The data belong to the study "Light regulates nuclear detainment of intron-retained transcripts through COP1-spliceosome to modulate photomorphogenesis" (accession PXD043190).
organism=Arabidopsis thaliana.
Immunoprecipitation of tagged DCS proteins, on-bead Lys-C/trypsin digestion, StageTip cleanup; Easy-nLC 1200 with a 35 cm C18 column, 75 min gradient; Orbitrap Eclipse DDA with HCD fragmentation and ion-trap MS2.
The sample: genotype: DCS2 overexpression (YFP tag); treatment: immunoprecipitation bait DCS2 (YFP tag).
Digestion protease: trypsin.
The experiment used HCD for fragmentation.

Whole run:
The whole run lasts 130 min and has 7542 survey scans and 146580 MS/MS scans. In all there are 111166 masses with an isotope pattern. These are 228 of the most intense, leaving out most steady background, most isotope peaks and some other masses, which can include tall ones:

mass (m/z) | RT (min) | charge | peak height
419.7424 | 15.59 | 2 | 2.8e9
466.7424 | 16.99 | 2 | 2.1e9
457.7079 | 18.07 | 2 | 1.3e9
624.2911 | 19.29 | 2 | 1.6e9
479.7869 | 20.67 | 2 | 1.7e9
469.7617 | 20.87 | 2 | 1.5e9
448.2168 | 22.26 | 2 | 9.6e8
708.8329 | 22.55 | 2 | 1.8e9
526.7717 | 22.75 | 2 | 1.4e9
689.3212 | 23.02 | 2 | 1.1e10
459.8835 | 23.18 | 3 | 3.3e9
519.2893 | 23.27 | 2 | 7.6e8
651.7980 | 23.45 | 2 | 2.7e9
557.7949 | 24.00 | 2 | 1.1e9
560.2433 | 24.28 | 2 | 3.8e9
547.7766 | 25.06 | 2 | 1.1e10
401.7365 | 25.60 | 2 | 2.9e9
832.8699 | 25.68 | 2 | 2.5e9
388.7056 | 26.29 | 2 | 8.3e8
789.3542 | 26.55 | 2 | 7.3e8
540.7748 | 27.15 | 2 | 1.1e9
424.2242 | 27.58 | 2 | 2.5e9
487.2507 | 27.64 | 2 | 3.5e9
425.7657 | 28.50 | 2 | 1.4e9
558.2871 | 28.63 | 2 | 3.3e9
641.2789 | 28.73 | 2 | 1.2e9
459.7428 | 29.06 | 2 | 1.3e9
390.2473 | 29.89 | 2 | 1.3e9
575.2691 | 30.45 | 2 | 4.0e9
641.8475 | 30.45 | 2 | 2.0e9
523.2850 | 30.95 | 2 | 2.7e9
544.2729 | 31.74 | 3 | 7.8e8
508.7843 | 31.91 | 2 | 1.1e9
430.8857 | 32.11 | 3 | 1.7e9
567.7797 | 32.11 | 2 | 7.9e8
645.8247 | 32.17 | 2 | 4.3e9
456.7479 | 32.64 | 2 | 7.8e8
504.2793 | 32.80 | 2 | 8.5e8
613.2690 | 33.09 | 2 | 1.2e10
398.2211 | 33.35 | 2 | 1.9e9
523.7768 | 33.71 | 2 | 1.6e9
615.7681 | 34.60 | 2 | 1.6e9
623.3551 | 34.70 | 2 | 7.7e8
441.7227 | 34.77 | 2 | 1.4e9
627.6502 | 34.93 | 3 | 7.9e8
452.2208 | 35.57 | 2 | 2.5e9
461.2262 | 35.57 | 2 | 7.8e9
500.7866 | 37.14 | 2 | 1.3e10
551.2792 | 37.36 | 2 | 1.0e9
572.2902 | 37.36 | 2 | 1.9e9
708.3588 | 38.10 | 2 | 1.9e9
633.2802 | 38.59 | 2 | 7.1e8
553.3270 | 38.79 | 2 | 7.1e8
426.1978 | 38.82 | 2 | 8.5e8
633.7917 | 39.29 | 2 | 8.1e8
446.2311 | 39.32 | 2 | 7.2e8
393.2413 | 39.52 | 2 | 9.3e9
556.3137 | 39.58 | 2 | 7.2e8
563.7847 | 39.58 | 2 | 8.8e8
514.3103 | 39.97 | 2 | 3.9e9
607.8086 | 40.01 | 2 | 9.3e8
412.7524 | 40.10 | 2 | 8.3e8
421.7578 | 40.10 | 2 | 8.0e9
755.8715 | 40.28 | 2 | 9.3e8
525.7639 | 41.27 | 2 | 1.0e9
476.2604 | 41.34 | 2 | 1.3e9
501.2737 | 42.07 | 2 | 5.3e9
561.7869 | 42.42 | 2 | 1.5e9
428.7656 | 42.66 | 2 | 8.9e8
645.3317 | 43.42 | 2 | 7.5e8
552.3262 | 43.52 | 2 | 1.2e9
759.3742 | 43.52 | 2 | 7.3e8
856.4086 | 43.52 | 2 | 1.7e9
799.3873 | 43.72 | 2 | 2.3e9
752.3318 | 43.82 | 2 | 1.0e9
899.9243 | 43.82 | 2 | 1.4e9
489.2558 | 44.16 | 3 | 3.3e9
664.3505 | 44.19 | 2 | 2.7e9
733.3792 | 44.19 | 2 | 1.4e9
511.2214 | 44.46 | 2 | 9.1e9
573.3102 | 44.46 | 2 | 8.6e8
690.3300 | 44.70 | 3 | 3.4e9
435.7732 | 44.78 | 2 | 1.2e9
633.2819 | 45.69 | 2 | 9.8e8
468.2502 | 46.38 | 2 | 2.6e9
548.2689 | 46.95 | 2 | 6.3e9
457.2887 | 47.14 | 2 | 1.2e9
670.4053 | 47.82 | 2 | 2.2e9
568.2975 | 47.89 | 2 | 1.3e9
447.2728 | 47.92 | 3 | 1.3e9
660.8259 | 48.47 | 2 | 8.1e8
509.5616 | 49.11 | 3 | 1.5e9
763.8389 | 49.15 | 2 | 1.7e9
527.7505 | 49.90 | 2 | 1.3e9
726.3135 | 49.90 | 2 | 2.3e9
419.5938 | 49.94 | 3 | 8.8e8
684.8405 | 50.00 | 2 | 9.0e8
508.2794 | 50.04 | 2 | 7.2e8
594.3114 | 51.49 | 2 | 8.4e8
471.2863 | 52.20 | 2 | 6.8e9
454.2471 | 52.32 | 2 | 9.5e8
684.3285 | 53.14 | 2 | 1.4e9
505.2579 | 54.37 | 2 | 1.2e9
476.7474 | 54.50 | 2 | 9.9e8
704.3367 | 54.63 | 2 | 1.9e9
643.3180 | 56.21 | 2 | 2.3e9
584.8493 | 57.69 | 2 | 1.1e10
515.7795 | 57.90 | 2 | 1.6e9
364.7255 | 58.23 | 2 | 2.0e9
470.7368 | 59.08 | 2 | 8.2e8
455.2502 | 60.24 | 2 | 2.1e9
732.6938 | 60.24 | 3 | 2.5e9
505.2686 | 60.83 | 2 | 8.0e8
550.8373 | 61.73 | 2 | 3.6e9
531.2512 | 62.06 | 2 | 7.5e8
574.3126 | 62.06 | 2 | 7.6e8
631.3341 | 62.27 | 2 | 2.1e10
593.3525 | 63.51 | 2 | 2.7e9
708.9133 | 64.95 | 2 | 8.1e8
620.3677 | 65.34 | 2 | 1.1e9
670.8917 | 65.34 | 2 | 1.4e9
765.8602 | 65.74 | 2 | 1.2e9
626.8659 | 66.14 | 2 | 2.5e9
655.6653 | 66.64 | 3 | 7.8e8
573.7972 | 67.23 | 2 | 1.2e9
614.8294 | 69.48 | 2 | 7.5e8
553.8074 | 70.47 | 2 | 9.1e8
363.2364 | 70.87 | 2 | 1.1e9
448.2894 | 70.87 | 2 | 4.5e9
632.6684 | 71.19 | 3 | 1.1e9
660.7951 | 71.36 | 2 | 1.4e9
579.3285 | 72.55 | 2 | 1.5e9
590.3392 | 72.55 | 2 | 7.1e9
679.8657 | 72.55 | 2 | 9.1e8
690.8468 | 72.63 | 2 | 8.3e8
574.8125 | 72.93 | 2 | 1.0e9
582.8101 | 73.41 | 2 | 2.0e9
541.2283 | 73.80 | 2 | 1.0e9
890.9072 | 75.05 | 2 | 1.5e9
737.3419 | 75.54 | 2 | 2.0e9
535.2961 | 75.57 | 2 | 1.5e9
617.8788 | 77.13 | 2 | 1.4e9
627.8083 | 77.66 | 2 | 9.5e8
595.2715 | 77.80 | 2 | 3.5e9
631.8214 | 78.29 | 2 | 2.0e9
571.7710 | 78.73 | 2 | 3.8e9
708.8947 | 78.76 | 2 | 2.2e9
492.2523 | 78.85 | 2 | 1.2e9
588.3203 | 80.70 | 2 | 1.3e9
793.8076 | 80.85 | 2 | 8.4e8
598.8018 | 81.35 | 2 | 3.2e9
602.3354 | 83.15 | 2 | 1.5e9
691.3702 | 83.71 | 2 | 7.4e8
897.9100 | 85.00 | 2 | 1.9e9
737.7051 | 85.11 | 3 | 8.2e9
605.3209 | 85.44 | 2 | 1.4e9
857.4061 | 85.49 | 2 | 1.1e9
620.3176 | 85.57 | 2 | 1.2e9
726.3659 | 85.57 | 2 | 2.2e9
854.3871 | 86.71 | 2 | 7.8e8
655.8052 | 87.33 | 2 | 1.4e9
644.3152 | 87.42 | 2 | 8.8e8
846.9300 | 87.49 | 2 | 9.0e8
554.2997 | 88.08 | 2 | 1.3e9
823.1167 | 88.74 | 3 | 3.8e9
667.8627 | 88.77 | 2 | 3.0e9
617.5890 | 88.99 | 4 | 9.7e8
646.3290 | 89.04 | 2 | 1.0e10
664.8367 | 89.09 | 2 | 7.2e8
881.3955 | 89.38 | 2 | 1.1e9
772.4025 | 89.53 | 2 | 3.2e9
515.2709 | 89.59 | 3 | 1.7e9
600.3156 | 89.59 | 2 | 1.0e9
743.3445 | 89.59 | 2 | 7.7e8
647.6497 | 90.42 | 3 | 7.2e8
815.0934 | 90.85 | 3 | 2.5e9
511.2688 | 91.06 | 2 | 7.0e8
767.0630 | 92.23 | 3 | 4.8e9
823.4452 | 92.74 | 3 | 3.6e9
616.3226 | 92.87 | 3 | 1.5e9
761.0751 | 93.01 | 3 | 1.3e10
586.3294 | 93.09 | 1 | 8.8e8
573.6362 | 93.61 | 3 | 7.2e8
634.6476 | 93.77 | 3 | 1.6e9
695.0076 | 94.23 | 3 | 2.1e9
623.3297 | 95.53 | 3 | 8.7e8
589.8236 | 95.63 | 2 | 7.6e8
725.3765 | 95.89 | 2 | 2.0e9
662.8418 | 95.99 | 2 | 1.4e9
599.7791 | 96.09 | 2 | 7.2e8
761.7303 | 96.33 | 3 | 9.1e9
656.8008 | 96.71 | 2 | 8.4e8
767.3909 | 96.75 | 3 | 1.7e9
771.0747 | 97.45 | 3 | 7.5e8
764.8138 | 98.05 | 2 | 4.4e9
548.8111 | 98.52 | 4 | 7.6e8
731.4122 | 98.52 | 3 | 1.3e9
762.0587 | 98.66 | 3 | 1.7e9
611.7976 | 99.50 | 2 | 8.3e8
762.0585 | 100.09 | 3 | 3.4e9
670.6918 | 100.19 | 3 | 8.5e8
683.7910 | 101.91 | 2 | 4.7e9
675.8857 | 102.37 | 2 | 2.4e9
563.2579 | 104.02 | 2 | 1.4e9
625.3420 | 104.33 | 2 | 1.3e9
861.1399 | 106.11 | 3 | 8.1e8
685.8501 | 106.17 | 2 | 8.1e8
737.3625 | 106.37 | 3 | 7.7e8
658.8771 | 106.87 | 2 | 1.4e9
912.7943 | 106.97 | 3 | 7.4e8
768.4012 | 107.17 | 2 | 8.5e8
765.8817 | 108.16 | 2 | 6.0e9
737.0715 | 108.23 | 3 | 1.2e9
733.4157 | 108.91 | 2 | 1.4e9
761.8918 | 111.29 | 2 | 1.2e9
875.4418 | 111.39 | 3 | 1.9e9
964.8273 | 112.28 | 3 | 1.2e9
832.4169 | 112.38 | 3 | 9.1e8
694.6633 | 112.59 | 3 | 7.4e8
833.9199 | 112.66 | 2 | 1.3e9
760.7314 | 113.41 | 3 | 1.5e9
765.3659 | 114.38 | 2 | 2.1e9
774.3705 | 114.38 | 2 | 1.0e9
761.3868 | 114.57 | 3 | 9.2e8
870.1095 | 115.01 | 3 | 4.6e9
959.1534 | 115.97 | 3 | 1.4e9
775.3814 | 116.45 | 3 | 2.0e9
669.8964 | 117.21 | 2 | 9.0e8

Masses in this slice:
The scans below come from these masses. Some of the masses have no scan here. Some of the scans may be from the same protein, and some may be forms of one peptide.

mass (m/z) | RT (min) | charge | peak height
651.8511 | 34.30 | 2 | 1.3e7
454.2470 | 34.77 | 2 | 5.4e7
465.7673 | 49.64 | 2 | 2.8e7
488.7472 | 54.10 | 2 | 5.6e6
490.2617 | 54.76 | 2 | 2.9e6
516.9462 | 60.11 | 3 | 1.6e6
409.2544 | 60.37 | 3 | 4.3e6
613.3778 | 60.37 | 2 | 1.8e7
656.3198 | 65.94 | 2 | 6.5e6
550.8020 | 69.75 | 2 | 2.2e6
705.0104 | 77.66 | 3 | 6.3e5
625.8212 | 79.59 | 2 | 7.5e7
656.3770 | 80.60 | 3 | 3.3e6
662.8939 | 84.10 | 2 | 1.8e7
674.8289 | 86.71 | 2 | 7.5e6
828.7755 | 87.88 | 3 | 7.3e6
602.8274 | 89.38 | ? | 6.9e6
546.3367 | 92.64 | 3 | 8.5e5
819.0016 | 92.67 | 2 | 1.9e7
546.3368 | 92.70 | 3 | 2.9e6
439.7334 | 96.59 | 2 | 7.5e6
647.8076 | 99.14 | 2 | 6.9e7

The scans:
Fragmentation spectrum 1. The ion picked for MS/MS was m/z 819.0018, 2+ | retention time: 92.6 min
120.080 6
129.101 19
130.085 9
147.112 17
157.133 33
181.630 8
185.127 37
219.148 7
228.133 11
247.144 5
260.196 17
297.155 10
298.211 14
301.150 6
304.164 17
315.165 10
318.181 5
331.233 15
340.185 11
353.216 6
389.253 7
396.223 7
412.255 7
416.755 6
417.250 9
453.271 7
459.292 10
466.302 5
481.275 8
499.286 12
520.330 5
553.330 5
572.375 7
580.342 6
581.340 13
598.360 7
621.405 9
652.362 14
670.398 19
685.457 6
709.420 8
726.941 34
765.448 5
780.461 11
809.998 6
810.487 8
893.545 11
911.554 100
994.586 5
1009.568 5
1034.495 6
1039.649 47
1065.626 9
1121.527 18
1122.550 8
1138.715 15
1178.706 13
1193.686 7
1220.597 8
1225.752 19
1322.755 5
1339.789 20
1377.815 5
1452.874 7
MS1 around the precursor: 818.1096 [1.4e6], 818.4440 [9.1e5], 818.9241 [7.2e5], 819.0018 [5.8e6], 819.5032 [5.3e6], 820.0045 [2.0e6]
Peak labels:
147.112  y1
260.196  y2
331.233  y3
459.292  y4
572.375  y5
685.457  y6
911.554  y8
1039.649  y9
520.330  y9 2+
1138.715  y10
1225.752  y11
1339.789  y12
670.398  y12 2+
1452.874  y13
726.941  y13 2+
185.127  b2
298.211  b3
412.255  b4
499.286  b5
598.360  b6
1065.626  b10
1178.706  b11
1377.815  b13
129.101  y1-H2O
130.085  y1-NH3
893.545  y8-H2O
1322.755  y12-NH3
481.275  b5-H2O
580.342  b6-H2O
709.420  b7-NH3
157.133  a2
809.998  prec-H2O 2+
810.487  prec-NH3 2+
228.133  int. LN
297.155  int. LNS-H2O
301.150  int. NSV
315.165  int. LNS
340.185  int. PEL
453.271  int. PELL
652.362  int. PELLQA
Peptide: AILNSVKPELLQALK, near certain, 99%

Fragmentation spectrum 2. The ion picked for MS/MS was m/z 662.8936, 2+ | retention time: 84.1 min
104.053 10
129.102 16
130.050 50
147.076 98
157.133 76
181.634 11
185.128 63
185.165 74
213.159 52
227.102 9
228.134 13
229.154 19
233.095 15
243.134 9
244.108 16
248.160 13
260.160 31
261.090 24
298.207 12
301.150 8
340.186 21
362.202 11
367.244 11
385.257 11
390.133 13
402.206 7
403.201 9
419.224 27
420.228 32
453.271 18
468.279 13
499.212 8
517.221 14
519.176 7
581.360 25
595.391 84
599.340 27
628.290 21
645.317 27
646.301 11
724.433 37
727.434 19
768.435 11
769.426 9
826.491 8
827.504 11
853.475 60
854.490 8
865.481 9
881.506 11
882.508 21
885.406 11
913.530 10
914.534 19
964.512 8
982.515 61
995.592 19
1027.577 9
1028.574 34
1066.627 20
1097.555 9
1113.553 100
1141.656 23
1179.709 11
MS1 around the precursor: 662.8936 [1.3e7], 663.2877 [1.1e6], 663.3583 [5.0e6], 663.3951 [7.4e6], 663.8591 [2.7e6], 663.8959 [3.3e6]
Against scan 1, the neutral mass is about 312.22 Da lighter. Shared peaks include scan 1's b2. Moved by the same mass: that scan's y4 to 147.076 (y1 here), y5 to 260.160 (y2 here), y8 to 599.340 (y5 here), y9 to 727.434 (y6 here), y11 to 913.530 (y8 here).
Peak labels:
147.076  y1
260.160  y2
599.340  y5
727.434  y6
913.530  y8
1027.577  y9
185.128  b2
130.050  y1-NH3
243.134  y2-NH3
157.133  a2
301.150  int. NSV
340.186  int. PEL
453.271  int. PELL
468.279  int. KPEL
Peptide: AILNSVKPELLQ, near certain, 99%

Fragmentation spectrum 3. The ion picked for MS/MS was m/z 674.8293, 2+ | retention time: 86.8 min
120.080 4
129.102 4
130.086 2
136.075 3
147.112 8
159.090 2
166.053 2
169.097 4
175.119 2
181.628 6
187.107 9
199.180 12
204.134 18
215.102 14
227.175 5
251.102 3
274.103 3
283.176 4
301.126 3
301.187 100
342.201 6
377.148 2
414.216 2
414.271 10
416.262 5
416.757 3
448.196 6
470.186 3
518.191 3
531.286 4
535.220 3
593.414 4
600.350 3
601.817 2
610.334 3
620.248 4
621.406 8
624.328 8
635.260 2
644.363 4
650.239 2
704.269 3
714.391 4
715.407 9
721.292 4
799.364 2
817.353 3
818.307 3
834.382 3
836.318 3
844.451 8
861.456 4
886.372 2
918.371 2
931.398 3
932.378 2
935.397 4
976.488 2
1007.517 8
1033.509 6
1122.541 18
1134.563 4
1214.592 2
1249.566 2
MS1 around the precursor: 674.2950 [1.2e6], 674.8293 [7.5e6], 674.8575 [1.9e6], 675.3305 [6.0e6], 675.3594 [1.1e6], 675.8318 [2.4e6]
Peak labels:
147.112  y1
204.134  y2
301.187  y3
414.271  y4
600.350  y5
714.391  y6
861.456  y7
976.488  y8
1033.509  y9
1134.563  y10
215.102  b2
635.260  b6
935.397  b8
129.102  y1-H2O
130.086  y1-NH3
283.176  y3-H2O
470.186  b5-H2O
187.107  a2
274.103  int. DTG
301.126  int. NW
377.148  int. DFN
414.216  int. NWI
448.196  int. FNW
120.080  Imm-F
159.090  Imm-W
Peptide: VDTGDFNWIPGK, near certain, 99%

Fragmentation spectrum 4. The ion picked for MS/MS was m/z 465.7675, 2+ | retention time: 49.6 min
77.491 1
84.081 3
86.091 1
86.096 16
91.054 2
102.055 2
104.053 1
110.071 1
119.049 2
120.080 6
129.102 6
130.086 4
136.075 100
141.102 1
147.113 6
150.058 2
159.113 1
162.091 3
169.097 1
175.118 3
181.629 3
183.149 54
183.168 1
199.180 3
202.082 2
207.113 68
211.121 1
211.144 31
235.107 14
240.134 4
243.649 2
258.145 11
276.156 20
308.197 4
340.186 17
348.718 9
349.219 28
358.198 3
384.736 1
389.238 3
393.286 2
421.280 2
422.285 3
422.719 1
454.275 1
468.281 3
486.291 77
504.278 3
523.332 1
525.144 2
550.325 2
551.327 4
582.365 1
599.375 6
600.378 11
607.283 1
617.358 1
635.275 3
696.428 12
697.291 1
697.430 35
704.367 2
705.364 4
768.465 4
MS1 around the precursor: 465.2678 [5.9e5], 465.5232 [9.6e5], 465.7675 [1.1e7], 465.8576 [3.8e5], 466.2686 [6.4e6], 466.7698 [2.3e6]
Peak labels:
147.113  y1
276.156  y2
389.238  y3
486.291  y4
243.649  y4 2+
599.375  y5
696.428  y6
348.718  y6 2+
235.107  b2
129.102  y1-H2O
130.086  y1-NH3
258.145  y2-H2O
468.281  y4-H2O
207.113  a2
141.102  int. AP-CO
169.097  int. AP
183.149  int. PL-CO
211.144  int. PL
308.197  int. PLP
340.186  int. PIE
421.280  int. PLPI
550.325  int. PLPIE
84.081  Imm-K-NH3
86.096  Imm-L/I
102.055  Imm-E
136.075  Imm-Y
Peptide: YAPLPIEK, near certain, 99%

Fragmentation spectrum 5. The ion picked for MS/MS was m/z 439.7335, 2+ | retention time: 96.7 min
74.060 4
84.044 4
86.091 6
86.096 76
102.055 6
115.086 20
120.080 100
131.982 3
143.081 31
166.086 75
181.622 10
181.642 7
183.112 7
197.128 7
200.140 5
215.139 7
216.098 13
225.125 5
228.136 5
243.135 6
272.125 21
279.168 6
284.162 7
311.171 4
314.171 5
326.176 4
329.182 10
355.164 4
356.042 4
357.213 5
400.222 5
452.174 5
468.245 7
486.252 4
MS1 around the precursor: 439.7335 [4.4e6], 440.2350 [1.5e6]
Peak labels:
166.086  y1
279.168  y2
143.081  b2
272.125  b3
486.252  b5
468.245  b5-H2O
115.086  a2
197.128  int. LT-H2O
200.140  int. NL-CO
215.139  int. LT
216.098  int. TN
225.125  int. EL-H2O
228.136  int. NL
243.135  int. EL
311.171  int. LTN-H2O
314.171  int. AEL
329.182  int. LTN
74.060  Imm-T
84.044  Imm-E-H2O
86.096  Imm-L/I
102.055  Imm-E
120.080  Imm-F
Peptide: AAELTNLF, near certain, 98%

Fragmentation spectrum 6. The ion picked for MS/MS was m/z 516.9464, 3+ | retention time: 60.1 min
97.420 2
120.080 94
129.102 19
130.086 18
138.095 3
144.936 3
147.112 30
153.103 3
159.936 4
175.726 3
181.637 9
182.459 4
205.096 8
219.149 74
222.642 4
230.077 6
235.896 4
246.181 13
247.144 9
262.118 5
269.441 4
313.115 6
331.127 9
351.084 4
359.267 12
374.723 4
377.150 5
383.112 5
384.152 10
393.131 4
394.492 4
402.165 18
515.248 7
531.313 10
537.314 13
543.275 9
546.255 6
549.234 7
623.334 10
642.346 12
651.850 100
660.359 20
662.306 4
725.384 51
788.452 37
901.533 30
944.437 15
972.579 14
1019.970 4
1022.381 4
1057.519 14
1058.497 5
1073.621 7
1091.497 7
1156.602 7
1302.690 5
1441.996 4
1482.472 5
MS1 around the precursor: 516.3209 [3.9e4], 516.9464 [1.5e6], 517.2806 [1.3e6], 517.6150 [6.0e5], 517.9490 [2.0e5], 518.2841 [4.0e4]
Peak labels:
147.112  y1
246.181  y2
359.267  y3
531.313  y5
660.359  y6
788.452  y7
901.533  y8
972.579  y9
1073.621  y10
537.314  y10 2+
623.334  y12 2+
1302.690  y13
651.850  y13 2+
725.384  y14 2+
247.144  b2
129.102  y1-H2O
130.086  y1-NH3
642.346  y6-H2O
219.149  a2
205.096  int. FG
230.077  int. GGD
262.118  int. FGG
331.127  int. GGDT
120.080  Imm-F
Peptide: VFGGDTAIKEGDLVK, near certain, 99%

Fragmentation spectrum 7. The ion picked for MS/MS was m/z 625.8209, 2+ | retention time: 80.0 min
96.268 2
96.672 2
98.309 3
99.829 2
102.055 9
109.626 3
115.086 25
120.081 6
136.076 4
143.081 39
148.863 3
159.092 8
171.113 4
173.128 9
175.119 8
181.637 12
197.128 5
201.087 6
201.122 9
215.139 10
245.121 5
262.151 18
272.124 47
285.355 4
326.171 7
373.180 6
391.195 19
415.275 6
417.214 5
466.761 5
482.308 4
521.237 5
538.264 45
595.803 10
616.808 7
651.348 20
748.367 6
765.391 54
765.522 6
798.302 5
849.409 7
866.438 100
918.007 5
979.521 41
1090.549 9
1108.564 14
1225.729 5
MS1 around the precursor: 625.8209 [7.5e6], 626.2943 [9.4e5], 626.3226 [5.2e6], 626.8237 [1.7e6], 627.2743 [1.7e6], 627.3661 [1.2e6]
Relative to scan 5, this peptide measures about 372.17 Da heavier. Shared peaks include scan 5's b2 and b3. Moved by the same mass: scan 5's y1 to 538.264 (y4 here), y2 to 651.348 (y5 here).
Peak labels:
175.119  y1
262.151  y2
391.195  y3
538.264  y4
651.348  y5
765.391  y6
866.438  y7
979.521  y8
1108.564  y9
143.081  b2
272.124  b3
245.121  y2-NH3
373.180  y3-H2O
521.237  y4-NH3
748.367  y6-NH3
849.409  y7-NH3
1090.549  y9-H2O
115.086  a2
197.128  int. LT-H2O
201.087  int. AE
215.139  int. LT
102.055  Imm-E
120.081  Imm-F
Peptide: AAELTNLFESR, near certain, 99%

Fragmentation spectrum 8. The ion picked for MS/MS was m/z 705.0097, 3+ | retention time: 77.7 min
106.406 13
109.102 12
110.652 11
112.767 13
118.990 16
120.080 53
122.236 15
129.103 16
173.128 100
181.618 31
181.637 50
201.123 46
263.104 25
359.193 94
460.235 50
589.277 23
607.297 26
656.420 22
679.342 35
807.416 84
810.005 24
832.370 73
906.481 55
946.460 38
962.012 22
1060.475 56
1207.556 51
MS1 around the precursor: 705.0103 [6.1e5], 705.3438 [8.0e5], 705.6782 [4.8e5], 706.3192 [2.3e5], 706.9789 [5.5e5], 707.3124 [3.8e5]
Peak labels:
359.193  y3
460.235  y4
589.277  y5
832.370  y7
1060.475  y9
1207.556  y10
201.123  b2
679.342  b6
807.416  b7
906.481  b8
129.103  y1-H2O
173.128  a2
263.104  int. FD
120.080  Imm-F
Peptide: SLLNHNQVFDLDQETPDK, near certain, 99%

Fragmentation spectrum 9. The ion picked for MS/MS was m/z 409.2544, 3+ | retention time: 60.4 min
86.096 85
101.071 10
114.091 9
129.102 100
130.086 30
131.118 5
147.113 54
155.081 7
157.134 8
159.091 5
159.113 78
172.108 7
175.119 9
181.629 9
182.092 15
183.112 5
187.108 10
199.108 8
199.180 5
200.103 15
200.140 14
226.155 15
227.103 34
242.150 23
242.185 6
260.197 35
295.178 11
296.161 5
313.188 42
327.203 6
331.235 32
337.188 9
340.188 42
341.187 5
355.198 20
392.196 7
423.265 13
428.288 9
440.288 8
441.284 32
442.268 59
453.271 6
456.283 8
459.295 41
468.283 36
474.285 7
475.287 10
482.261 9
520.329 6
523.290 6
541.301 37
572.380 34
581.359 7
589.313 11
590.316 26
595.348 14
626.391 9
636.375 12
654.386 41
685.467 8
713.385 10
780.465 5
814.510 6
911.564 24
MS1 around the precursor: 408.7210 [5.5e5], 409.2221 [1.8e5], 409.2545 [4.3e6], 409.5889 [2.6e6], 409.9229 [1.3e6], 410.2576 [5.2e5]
Compared with scan 1, this peptide measures about 411.25 Da lighter. Recurring here: scan 1's y1, y2, y3, y4, y5, y6, y8 and y9 2+. Moved by the same mass: that scan's b6 to 187.108 (b2 here), b10 to 654.386 (b6 here), y11 to 814.510 (y7 here).
Peak labels:
147.113  y1
260.197  y2
331.235  y3
459.295  y4
572.380  y5
685.467  y6
814.510  y7
911.564  y8
456.283  y8 2+
520.329  y9 2+
187.108  b2
541.301  b5
654.386  b6
129.102  y1-H2O
130.086  y1-NH3
242.185  y2-H2O
441.284  y4-H2O
442.268  y4-NH3
523.290  b5-H2O
636.375  b6-H2O
159.113  a2
626.391  a6
172.108  int. QA-CO
199.108  int. PE-CO
200.103  int. QA
226.155  int. KP
227.103  int. PE
242.150  int. LQ
313.188  int. LQA
337.188  int. KPE-H2O
340.188  int. PEL
355.198  int. KPE
453.271  int. PELL
468.283  int. KPEL
86.096  Imm-L/I
101.071  Imm-Q
Peptide: SVKPELLQALK, near certain, 99%

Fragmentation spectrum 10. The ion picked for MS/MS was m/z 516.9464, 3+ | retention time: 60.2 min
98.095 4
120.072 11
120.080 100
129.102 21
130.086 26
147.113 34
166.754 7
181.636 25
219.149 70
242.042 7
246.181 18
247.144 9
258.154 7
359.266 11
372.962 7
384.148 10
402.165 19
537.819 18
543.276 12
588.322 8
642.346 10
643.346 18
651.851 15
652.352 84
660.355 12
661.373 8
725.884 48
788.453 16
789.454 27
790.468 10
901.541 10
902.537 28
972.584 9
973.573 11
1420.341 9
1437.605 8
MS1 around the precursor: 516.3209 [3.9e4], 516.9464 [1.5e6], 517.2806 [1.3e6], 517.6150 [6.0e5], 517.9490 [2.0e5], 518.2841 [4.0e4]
The same precursor as scan 6 and at about the same time. The peaks in common include scan 6's y1, y2, y3, y6, y7, y8, y9 and y13 2+.
Peak labels:
147.113  y1
246.181  y2
359.266  y3
660.355  y6
788.453  y7
901.541  y8
972.584  y9
651.851  y13 2+
247.144  b2
129.102  y1-H2O
130.086  y1-NH3
642.346  y6-H2O
643.346  y13-NH3 2+
219.149  a2
120.080  Imm-F
Peptide: VFGGDTAIKEGDLVK, near certain, 99%

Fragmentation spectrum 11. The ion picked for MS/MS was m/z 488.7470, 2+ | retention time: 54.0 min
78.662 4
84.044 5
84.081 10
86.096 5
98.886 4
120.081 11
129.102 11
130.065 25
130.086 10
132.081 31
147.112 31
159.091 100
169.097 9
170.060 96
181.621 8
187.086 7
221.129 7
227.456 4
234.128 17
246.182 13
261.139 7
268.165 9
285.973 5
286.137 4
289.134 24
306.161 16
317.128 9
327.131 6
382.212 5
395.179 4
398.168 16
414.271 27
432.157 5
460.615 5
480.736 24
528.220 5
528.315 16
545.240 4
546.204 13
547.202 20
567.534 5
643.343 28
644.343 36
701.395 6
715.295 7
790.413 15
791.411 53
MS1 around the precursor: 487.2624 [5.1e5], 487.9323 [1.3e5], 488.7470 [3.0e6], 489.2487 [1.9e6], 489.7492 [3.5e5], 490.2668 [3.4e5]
Peak labels:
147.112  y1
246.182  y2
414.271  y4
528.315  y5
643.343  y6
790.413  y7
129.102  y1-H2O
130.086  y1-NH3
546.204  b4-NH3
306.161  a2
268.165  int. PAV
327.131  int. DNP
382.212  int. NPAV
398.168  int. DNPA
84.081  Imm-K-NH3
120.081  Imm-F
159.091  Imm-W
Peptide: WFDNPAVK, near certain, 99%

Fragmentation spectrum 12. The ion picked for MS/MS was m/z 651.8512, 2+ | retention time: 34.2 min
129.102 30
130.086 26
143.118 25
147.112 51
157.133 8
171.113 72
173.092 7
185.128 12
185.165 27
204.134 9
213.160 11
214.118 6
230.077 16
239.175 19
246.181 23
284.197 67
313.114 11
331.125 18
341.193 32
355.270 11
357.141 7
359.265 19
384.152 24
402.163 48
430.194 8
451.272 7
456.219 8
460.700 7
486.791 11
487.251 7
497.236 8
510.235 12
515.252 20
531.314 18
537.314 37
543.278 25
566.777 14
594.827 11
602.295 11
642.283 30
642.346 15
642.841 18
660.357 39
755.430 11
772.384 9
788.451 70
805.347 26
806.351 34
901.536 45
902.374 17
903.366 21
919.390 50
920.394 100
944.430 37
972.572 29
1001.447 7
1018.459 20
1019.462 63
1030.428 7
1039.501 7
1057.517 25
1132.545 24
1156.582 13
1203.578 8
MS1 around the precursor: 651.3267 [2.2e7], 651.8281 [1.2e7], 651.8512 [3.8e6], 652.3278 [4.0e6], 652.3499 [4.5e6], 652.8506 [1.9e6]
Compared with scan 6, the neutral mass is about 246.13 Da lighter. The peaks in common include scan 6's y2, y3, y5, y6, y7, y8, y9 and y10 2+.
Peak labels:
147.112  y1
246.181  y2
359.265  y3
531.314  y5
660.357  y6
788.451  y7
901.536  y8
451.272  y8 2+
972.572  y9
486.791  y9 2+
537.314  y10 2+
594.827  y11 2+
230.077  b3
331.125  b4
402.163  b5
515.252  b6
772.384  b8
944.430  b10
1057.517  b11
1156.582  b12
129.102  y1-H2O
130.086  y1-NH3
642.346  y6-H2O
313.114  b4-H2O
384.152  b5-H2O
497.236  b6-H2O
1039.501  b11-H2O
487.251  a6
642.841  prec-H2O 2+
157.133  int. AI-CO
173.092  int. TA
185.128  int. AI
185.165  int. LV-CO
213.160  int. LV
430.194  int. KEGD
Peptide: GGDTAIKEGDLVK, very likely, 90%

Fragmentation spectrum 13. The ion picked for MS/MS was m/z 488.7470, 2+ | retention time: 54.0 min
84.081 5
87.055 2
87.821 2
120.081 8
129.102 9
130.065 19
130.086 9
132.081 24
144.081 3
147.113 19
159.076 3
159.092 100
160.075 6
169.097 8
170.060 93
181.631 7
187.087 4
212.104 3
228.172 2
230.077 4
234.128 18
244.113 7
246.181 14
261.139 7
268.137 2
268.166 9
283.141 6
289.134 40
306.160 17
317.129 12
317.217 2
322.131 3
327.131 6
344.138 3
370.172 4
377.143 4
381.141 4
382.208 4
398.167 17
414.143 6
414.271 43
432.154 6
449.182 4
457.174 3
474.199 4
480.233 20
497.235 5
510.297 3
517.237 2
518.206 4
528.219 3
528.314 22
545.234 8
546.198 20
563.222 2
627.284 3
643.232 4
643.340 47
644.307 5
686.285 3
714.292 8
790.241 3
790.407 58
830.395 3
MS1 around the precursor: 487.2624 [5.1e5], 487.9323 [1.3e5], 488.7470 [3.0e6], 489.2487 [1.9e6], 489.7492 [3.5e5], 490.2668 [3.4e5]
The same precursor as scan 11 and at about the same time. Shared peaks include scan 11's y1, y2, y4, y5, y6 and y7.
Peak labels:
147.113  y1
246.181  y2
317.217  y3
414.271  y4
528.314  y5
643.340  y6
790.407  y7
449.182  b3
563.222  b4
129.102  y1-H2O
130.086  y1-NH3
228.172  y2-H2O
546.198  b4-NH3
714.292  b6-NH3
306.160  a2
480.233  prec-NH3 2+
169.097  int. PA
212.104  int. NP
230.077  int. DN
268.166  int. PAV
283.141  int. NPA
327.131  int. DNP
377.143  int. FDN
382.208  int. NPAV
398.167  int. DNPA
474.199  int. FDNP
84.081  Imm-K-NH3
87.055  Imm-N
120.081  Imm-F
159.092  Imm-W
Peptide: WFDNPAVK, near certain, 99%

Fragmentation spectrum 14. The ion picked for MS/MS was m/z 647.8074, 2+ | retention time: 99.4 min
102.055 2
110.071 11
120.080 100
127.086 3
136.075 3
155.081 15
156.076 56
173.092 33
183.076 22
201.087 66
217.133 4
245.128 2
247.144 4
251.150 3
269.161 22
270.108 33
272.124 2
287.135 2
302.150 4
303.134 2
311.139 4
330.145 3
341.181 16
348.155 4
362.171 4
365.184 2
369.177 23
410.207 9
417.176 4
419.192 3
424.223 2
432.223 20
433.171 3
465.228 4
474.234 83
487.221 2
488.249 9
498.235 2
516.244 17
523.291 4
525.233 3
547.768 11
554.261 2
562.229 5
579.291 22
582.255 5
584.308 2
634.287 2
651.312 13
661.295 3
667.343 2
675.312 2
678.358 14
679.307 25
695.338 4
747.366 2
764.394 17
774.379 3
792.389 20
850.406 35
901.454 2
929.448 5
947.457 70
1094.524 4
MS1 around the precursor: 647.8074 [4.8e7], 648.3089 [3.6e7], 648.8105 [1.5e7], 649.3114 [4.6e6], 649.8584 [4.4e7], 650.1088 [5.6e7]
Peak labels:
156.076  y1
269.161  y2
432.223  y3
579.291  y4
678.358  y5
850.406  y7
947.457  y8
474.234  y8 2+
1094.524  y9
547.768  y9 2+
201.087  b2
348.155  b3
251.150  y2-H2O
929.448  y8-H2O
465.228  y8-H2O 2+
183.076  b2-H2O
330.145  b3-H2O
102.055  a1
173.092  a2
127.086  int. PG-CO
155.081  int. PG
217.133  int. FP-CO
245.128  int. FP
247.144  int. VF
270.108  int. PGD
272.124  int. GDV
302.150  int. FPG
311.139  int. FY
362.171  int. DVF
369.177  int. PGDV
410.207  int. VFY
417.176  int. FPGD
419.192  int. GDVF
424.223  int. FYL
516.244  int. PGDVF
523.291  int. VFYL
525.233  int. DVFY
679.307  int. PGDVFY
110.071  Imm-H
120.080  Imm-F
136.075  Imm-Y
Peptide: EAFPGDVFYLH, near certain, 99%

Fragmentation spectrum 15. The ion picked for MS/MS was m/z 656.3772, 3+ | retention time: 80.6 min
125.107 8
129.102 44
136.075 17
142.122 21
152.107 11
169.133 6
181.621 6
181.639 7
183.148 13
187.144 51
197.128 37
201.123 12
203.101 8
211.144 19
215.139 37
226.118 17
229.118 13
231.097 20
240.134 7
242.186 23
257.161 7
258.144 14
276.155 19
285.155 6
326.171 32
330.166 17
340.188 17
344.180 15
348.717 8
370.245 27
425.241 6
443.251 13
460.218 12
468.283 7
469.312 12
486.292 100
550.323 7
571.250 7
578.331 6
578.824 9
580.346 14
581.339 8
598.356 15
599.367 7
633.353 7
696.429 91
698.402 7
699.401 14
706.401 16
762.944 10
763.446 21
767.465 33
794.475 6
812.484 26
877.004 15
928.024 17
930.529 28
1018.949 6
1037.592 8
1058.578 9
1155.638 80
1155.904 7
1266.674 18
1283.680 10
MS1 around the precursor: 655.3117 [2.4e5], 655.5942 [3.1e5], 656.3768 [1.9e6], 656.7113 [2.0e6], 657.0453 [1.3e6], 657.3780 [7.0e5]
Compared with scan 4, the neutral mass is about 1036.59 Da heavier. The peaks in common include that scan's y2, y4, y5, y6 and y6 2+.
Peak labels:
276.155  y2
486.292  y4
599.367  y5
696.429  y6
348.717  y6 2+
767.465  y7
930.529  y8
1058.578  y9
1155.638  y10
578.331  y10 2+
1283.680  y11
706.401  y12 2+
762.944  y13 2+
877.004  y15 2+
215.139  b2
344.180  b3
443.251  b4
812.484  b7
1037.592  b9
129.102  y1-H2O
258.144  y2-H2O
468.283  y4-H2O
1266.674  y11-NH3
633.353  y11-H2O 2+
197.128  b2-H2O
326.171  b3-H2O
425.241  b4-H2O
794.475  b7-H2O
187.144  a2
183.148  int. PL-CO
201.123  int. EV-CO
203.101  int. TE-CO
211.144  int. PL
226.118  int. QP
229.118  int. EV
231.097  int. TE
242.186  int. LK
257.161  int. KQ
330.166  int. TEV
340.188  int. PIE
370.245  int. LKQ
460.218  int. PQYA
469.312  int. VLKQ
550.323  int. PLPIE
136.075  Imm-Y
Peptide: LTEVLKQPQYAPLPIEK, near certain, 99%

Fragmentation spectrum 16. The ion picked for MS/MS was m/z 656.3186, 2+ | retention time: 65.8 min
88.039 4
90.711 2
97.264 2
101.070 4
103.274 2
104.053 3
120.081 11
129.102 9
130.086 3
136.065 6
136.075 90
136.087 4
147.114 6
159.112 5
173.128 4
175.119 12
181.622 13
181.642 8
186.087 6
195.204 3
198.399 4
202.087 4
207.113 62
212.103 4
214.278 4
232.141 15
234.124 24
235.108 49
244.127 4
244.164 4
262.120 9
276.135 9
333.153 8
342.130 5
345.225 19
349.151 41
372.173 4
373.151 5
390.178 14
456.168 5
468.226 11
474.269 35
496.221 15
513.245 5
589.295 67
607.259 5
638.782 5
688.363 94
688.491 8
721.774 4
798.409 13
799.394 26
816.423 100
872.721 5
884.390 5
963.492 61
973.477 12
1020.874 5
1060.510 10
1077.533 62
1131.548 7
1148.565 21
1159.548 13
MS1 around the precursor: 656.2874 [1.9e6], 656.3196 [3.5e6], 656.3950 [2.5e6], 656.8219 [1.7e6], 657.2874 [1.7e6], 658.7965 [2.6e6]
Peak labels:
175.119  y1
232.141  y2
345.225  y3
474.269  y4
589.295  y5
688.363  y6
816.423  y7
963.492  y8
1077.533  y9
1148.565  y10
235.108  b2
349.151  b3
496.221  b4
798.409  y7-H2O
799.394  y7-NH3
1060.510  y9-NH3
1131.548  y10-NH3
207.113  a2
468.226  a4
186.087  int. AN
234.124  int. NF-CO
262.120  int. NF
276.135  int. FQ
333.153  int. ANF
390.178  int. NFQ
88.039  Imm-D
101.070  Imm-Q
120.081  Imm-F
136.075  Imm-Y
Peptide: YANFQVDEIGR, near certain, 99%

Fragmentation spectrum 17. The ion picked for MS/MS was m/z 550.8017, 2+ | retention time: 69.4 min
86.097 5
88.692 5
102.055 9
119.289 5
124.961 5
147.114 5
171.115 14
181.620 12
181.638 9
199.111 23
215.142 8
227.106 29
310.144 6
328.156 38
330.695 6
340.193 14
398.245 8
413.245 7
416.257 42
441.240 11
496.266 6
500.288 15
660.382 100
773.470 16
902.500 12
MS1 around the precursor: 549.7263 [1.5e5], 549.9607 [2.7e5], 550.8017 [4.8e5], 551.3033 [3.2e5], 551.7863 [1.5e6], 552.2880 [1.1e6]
Peak labels:
147.114  y1
416.257  y4
660.382  y6
330.695  y6 2+
773.470  y7
500.288  y9 2+
199.111  b2
328.156  b3
441.240  b4
398.245  y4-H2O
310.144  b3-H2O
171.115  a2
413.245  a4
227.106  int. PE
340.193  int. PEI
86.097  Imm-L/I
102.055  Imm-E
Peptide: TPEIPFPTAK, near certain, 99%

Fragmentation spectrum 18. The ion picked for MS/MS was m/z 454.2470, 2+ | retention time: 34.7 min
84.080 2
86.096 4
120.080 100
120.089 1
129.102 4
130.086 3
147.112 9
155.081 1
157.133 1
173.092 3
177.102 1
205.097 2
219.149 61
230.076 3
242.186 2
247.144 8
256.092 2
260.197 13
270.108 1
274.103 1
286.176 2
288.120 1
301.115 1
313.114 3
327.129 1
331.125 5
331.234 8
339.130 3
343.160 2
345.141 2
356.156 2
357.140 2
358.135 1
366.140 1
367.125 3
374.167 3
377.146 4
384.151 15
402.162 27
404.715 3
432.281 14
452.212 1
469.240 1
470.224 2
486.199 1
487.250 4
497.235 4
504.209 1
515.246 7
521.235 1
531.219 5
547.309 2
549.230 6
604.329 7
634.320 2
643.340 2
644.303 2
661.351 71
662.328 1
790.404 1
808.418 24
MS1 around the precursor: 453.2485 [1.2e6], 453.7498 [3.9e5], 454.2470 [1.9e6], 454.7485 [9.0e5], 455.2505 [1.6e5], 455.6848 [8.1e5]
Against scan 6, the neutral mass is about 641.34 Da lighter. Recurring here: scan 6's b2 and y1. Shifted by that mass, divided by the ion's charge: scan 6's y8 to 260.197 (y2 here), y9 to 331.234 (y3 here), y10 to 432.281 (y4 here), y13 to 661.351 (y7 here), y14 2+ to 404.715 (y8 2+ here).
Peak labels:
147.112  y1
260.197  y2
331.234  y3
432.281  y4
547.309  y5
604.329  y6
661.351  y7
808.418  y8
404.715  y8 2+
247.144  b2
129.102  y1-H2O
130.086  y1-NH3
242.186  y2-H2O
643.340  y7-H2O
790.404  y8-H2O
219.149  a2
155.081  int. TA-H2O
173.092  int. TA
177.102  int. FG-CO
205.097  int. FG
230.076  int. GGD
256.092  int. GDT-H2O
270.108  int. DTA-H2O
274.103  int. GDT
286.176  int. TAI
288.120  int. DTA
331.125  int. GGDT
345.141  int. GDTA
377.146  int. FGGD
84.080  Imm-K-NH3
86.096  Imm-L/I
120.080  Imm-F
Peptide: VFGGDTAIK, near certain, 99%

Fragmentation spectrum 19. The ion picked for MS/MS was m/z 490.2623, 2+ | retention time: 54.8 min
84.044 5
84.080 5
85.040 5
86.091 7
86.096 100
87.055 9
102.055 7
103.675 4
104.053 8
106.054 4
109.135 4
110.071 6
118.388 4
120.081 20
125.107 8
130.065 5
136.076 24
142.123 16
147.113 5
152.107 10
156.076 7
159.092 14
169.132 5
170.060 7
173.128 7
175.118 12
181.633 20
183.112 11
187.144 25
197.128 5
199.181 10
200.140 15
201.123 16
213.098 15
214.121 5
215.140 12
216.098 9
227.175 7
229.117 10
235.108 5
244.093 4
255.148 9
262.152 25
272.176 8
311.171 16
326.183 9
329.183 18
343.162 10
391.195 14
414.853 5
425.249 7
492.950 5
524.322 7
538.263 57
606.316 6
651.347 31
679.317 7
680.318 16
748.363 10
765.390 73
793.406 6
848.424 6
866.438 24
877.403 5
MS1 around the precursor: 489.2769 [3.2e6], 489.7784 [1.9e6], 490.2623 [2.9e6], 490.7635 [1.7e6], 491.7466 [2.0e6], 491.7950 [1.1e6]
Against scan 7, this peptide measures about 271.12 Da lighter. Shared peaks include scan 7's y1, y2, y3, y4, y5, y6 and y7.
Peak labels:
175.118  y1
262.152  y2
391.195  y3
538.263  y4
651.347  y5
765.390  y6
866.438  y7
215.140  b2
329.183  b3
748.363  y6-NH3
848.424  y7-H2O
197.128  b2-H2O
311.171  b3-H2O
187.144  a2
216.098  int. TN
84.044  Imm-E-H2O
86.096  Imm-L/I
87.055  Imm-N
102.055  Imm-E
120.081  Imm-F
Peptide: LTNLFESR, near certain, 99%

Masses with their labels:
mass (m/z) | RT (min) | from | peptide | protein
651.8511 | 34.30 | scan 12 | GGDTAIKEGDLVK | ATPA
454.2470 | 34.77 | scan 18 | VFGGDTAIK | ATPA
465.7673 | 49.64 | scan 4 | YAPLPIEK | ATPA
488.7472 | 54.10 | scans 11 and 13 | WFDNPAVK | EIF4E1
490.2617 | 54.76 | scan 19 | LTNLFESR | ATPA
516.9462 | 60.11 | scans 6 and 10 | VFGGDTAIKEGDLVK | ATPA
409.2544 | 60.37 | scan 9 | SVKPELLQALK | ATPA
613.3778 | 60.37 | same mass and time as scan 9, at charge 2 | SVKPELLQALK | ATPA
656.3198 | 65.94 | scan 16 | YANFQVDEIGR | ATPA
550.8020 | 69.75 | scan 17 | TPEIPFPTAK | PDS5A
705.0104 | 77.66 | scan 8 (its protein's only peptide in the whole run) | SLLNHNQVFDLDQETPDK | DGK5 (rests on one peptide)
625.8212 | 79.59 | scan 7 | AAELTNLFESR | ATPA
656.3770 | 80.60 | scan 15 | LTEVLKQPQYAPLPIEK | ATPA
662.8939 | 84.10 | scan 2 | AILNSVKPELLQ | ATPA
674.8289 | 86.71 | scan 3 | VDTGDFNWIPGK | PDS5A
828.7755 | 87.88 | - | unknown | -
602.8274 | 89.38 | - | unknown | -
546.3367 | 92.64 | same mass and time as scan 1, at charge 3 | AILNSVKPELLQALK | ATPA
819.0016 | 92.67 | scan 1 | AILNSVKPELLQALK | ATPA
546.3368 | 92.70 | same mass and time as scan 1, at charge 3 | AILNSVKPELLQALK | ATPA
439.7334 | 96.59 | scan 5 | AAELTNLF | ATPA
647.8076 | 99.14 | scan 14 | EAFPGDVFYLH | ATPA

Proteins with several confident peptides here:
- Scans 1, 2, 4, 5, 6, 7, 9, 10, 12, 14, 15, 16, 18 and 19: 13 peptides of ATP synthase subunit alpha, mitochondrial (ATPA, P92549). These scans cover residues 7-17, 22-32, 77-91, 295-305, 427-443 and 470-484 of its 507 residues.
- Scans 3 and 17: 2 peptides of Sister chromatid cohesion protein PDS5 homolog A (PDS5A, B6EUB3). These scans cover residues 423-434 and 883-892 of its 1605 residues.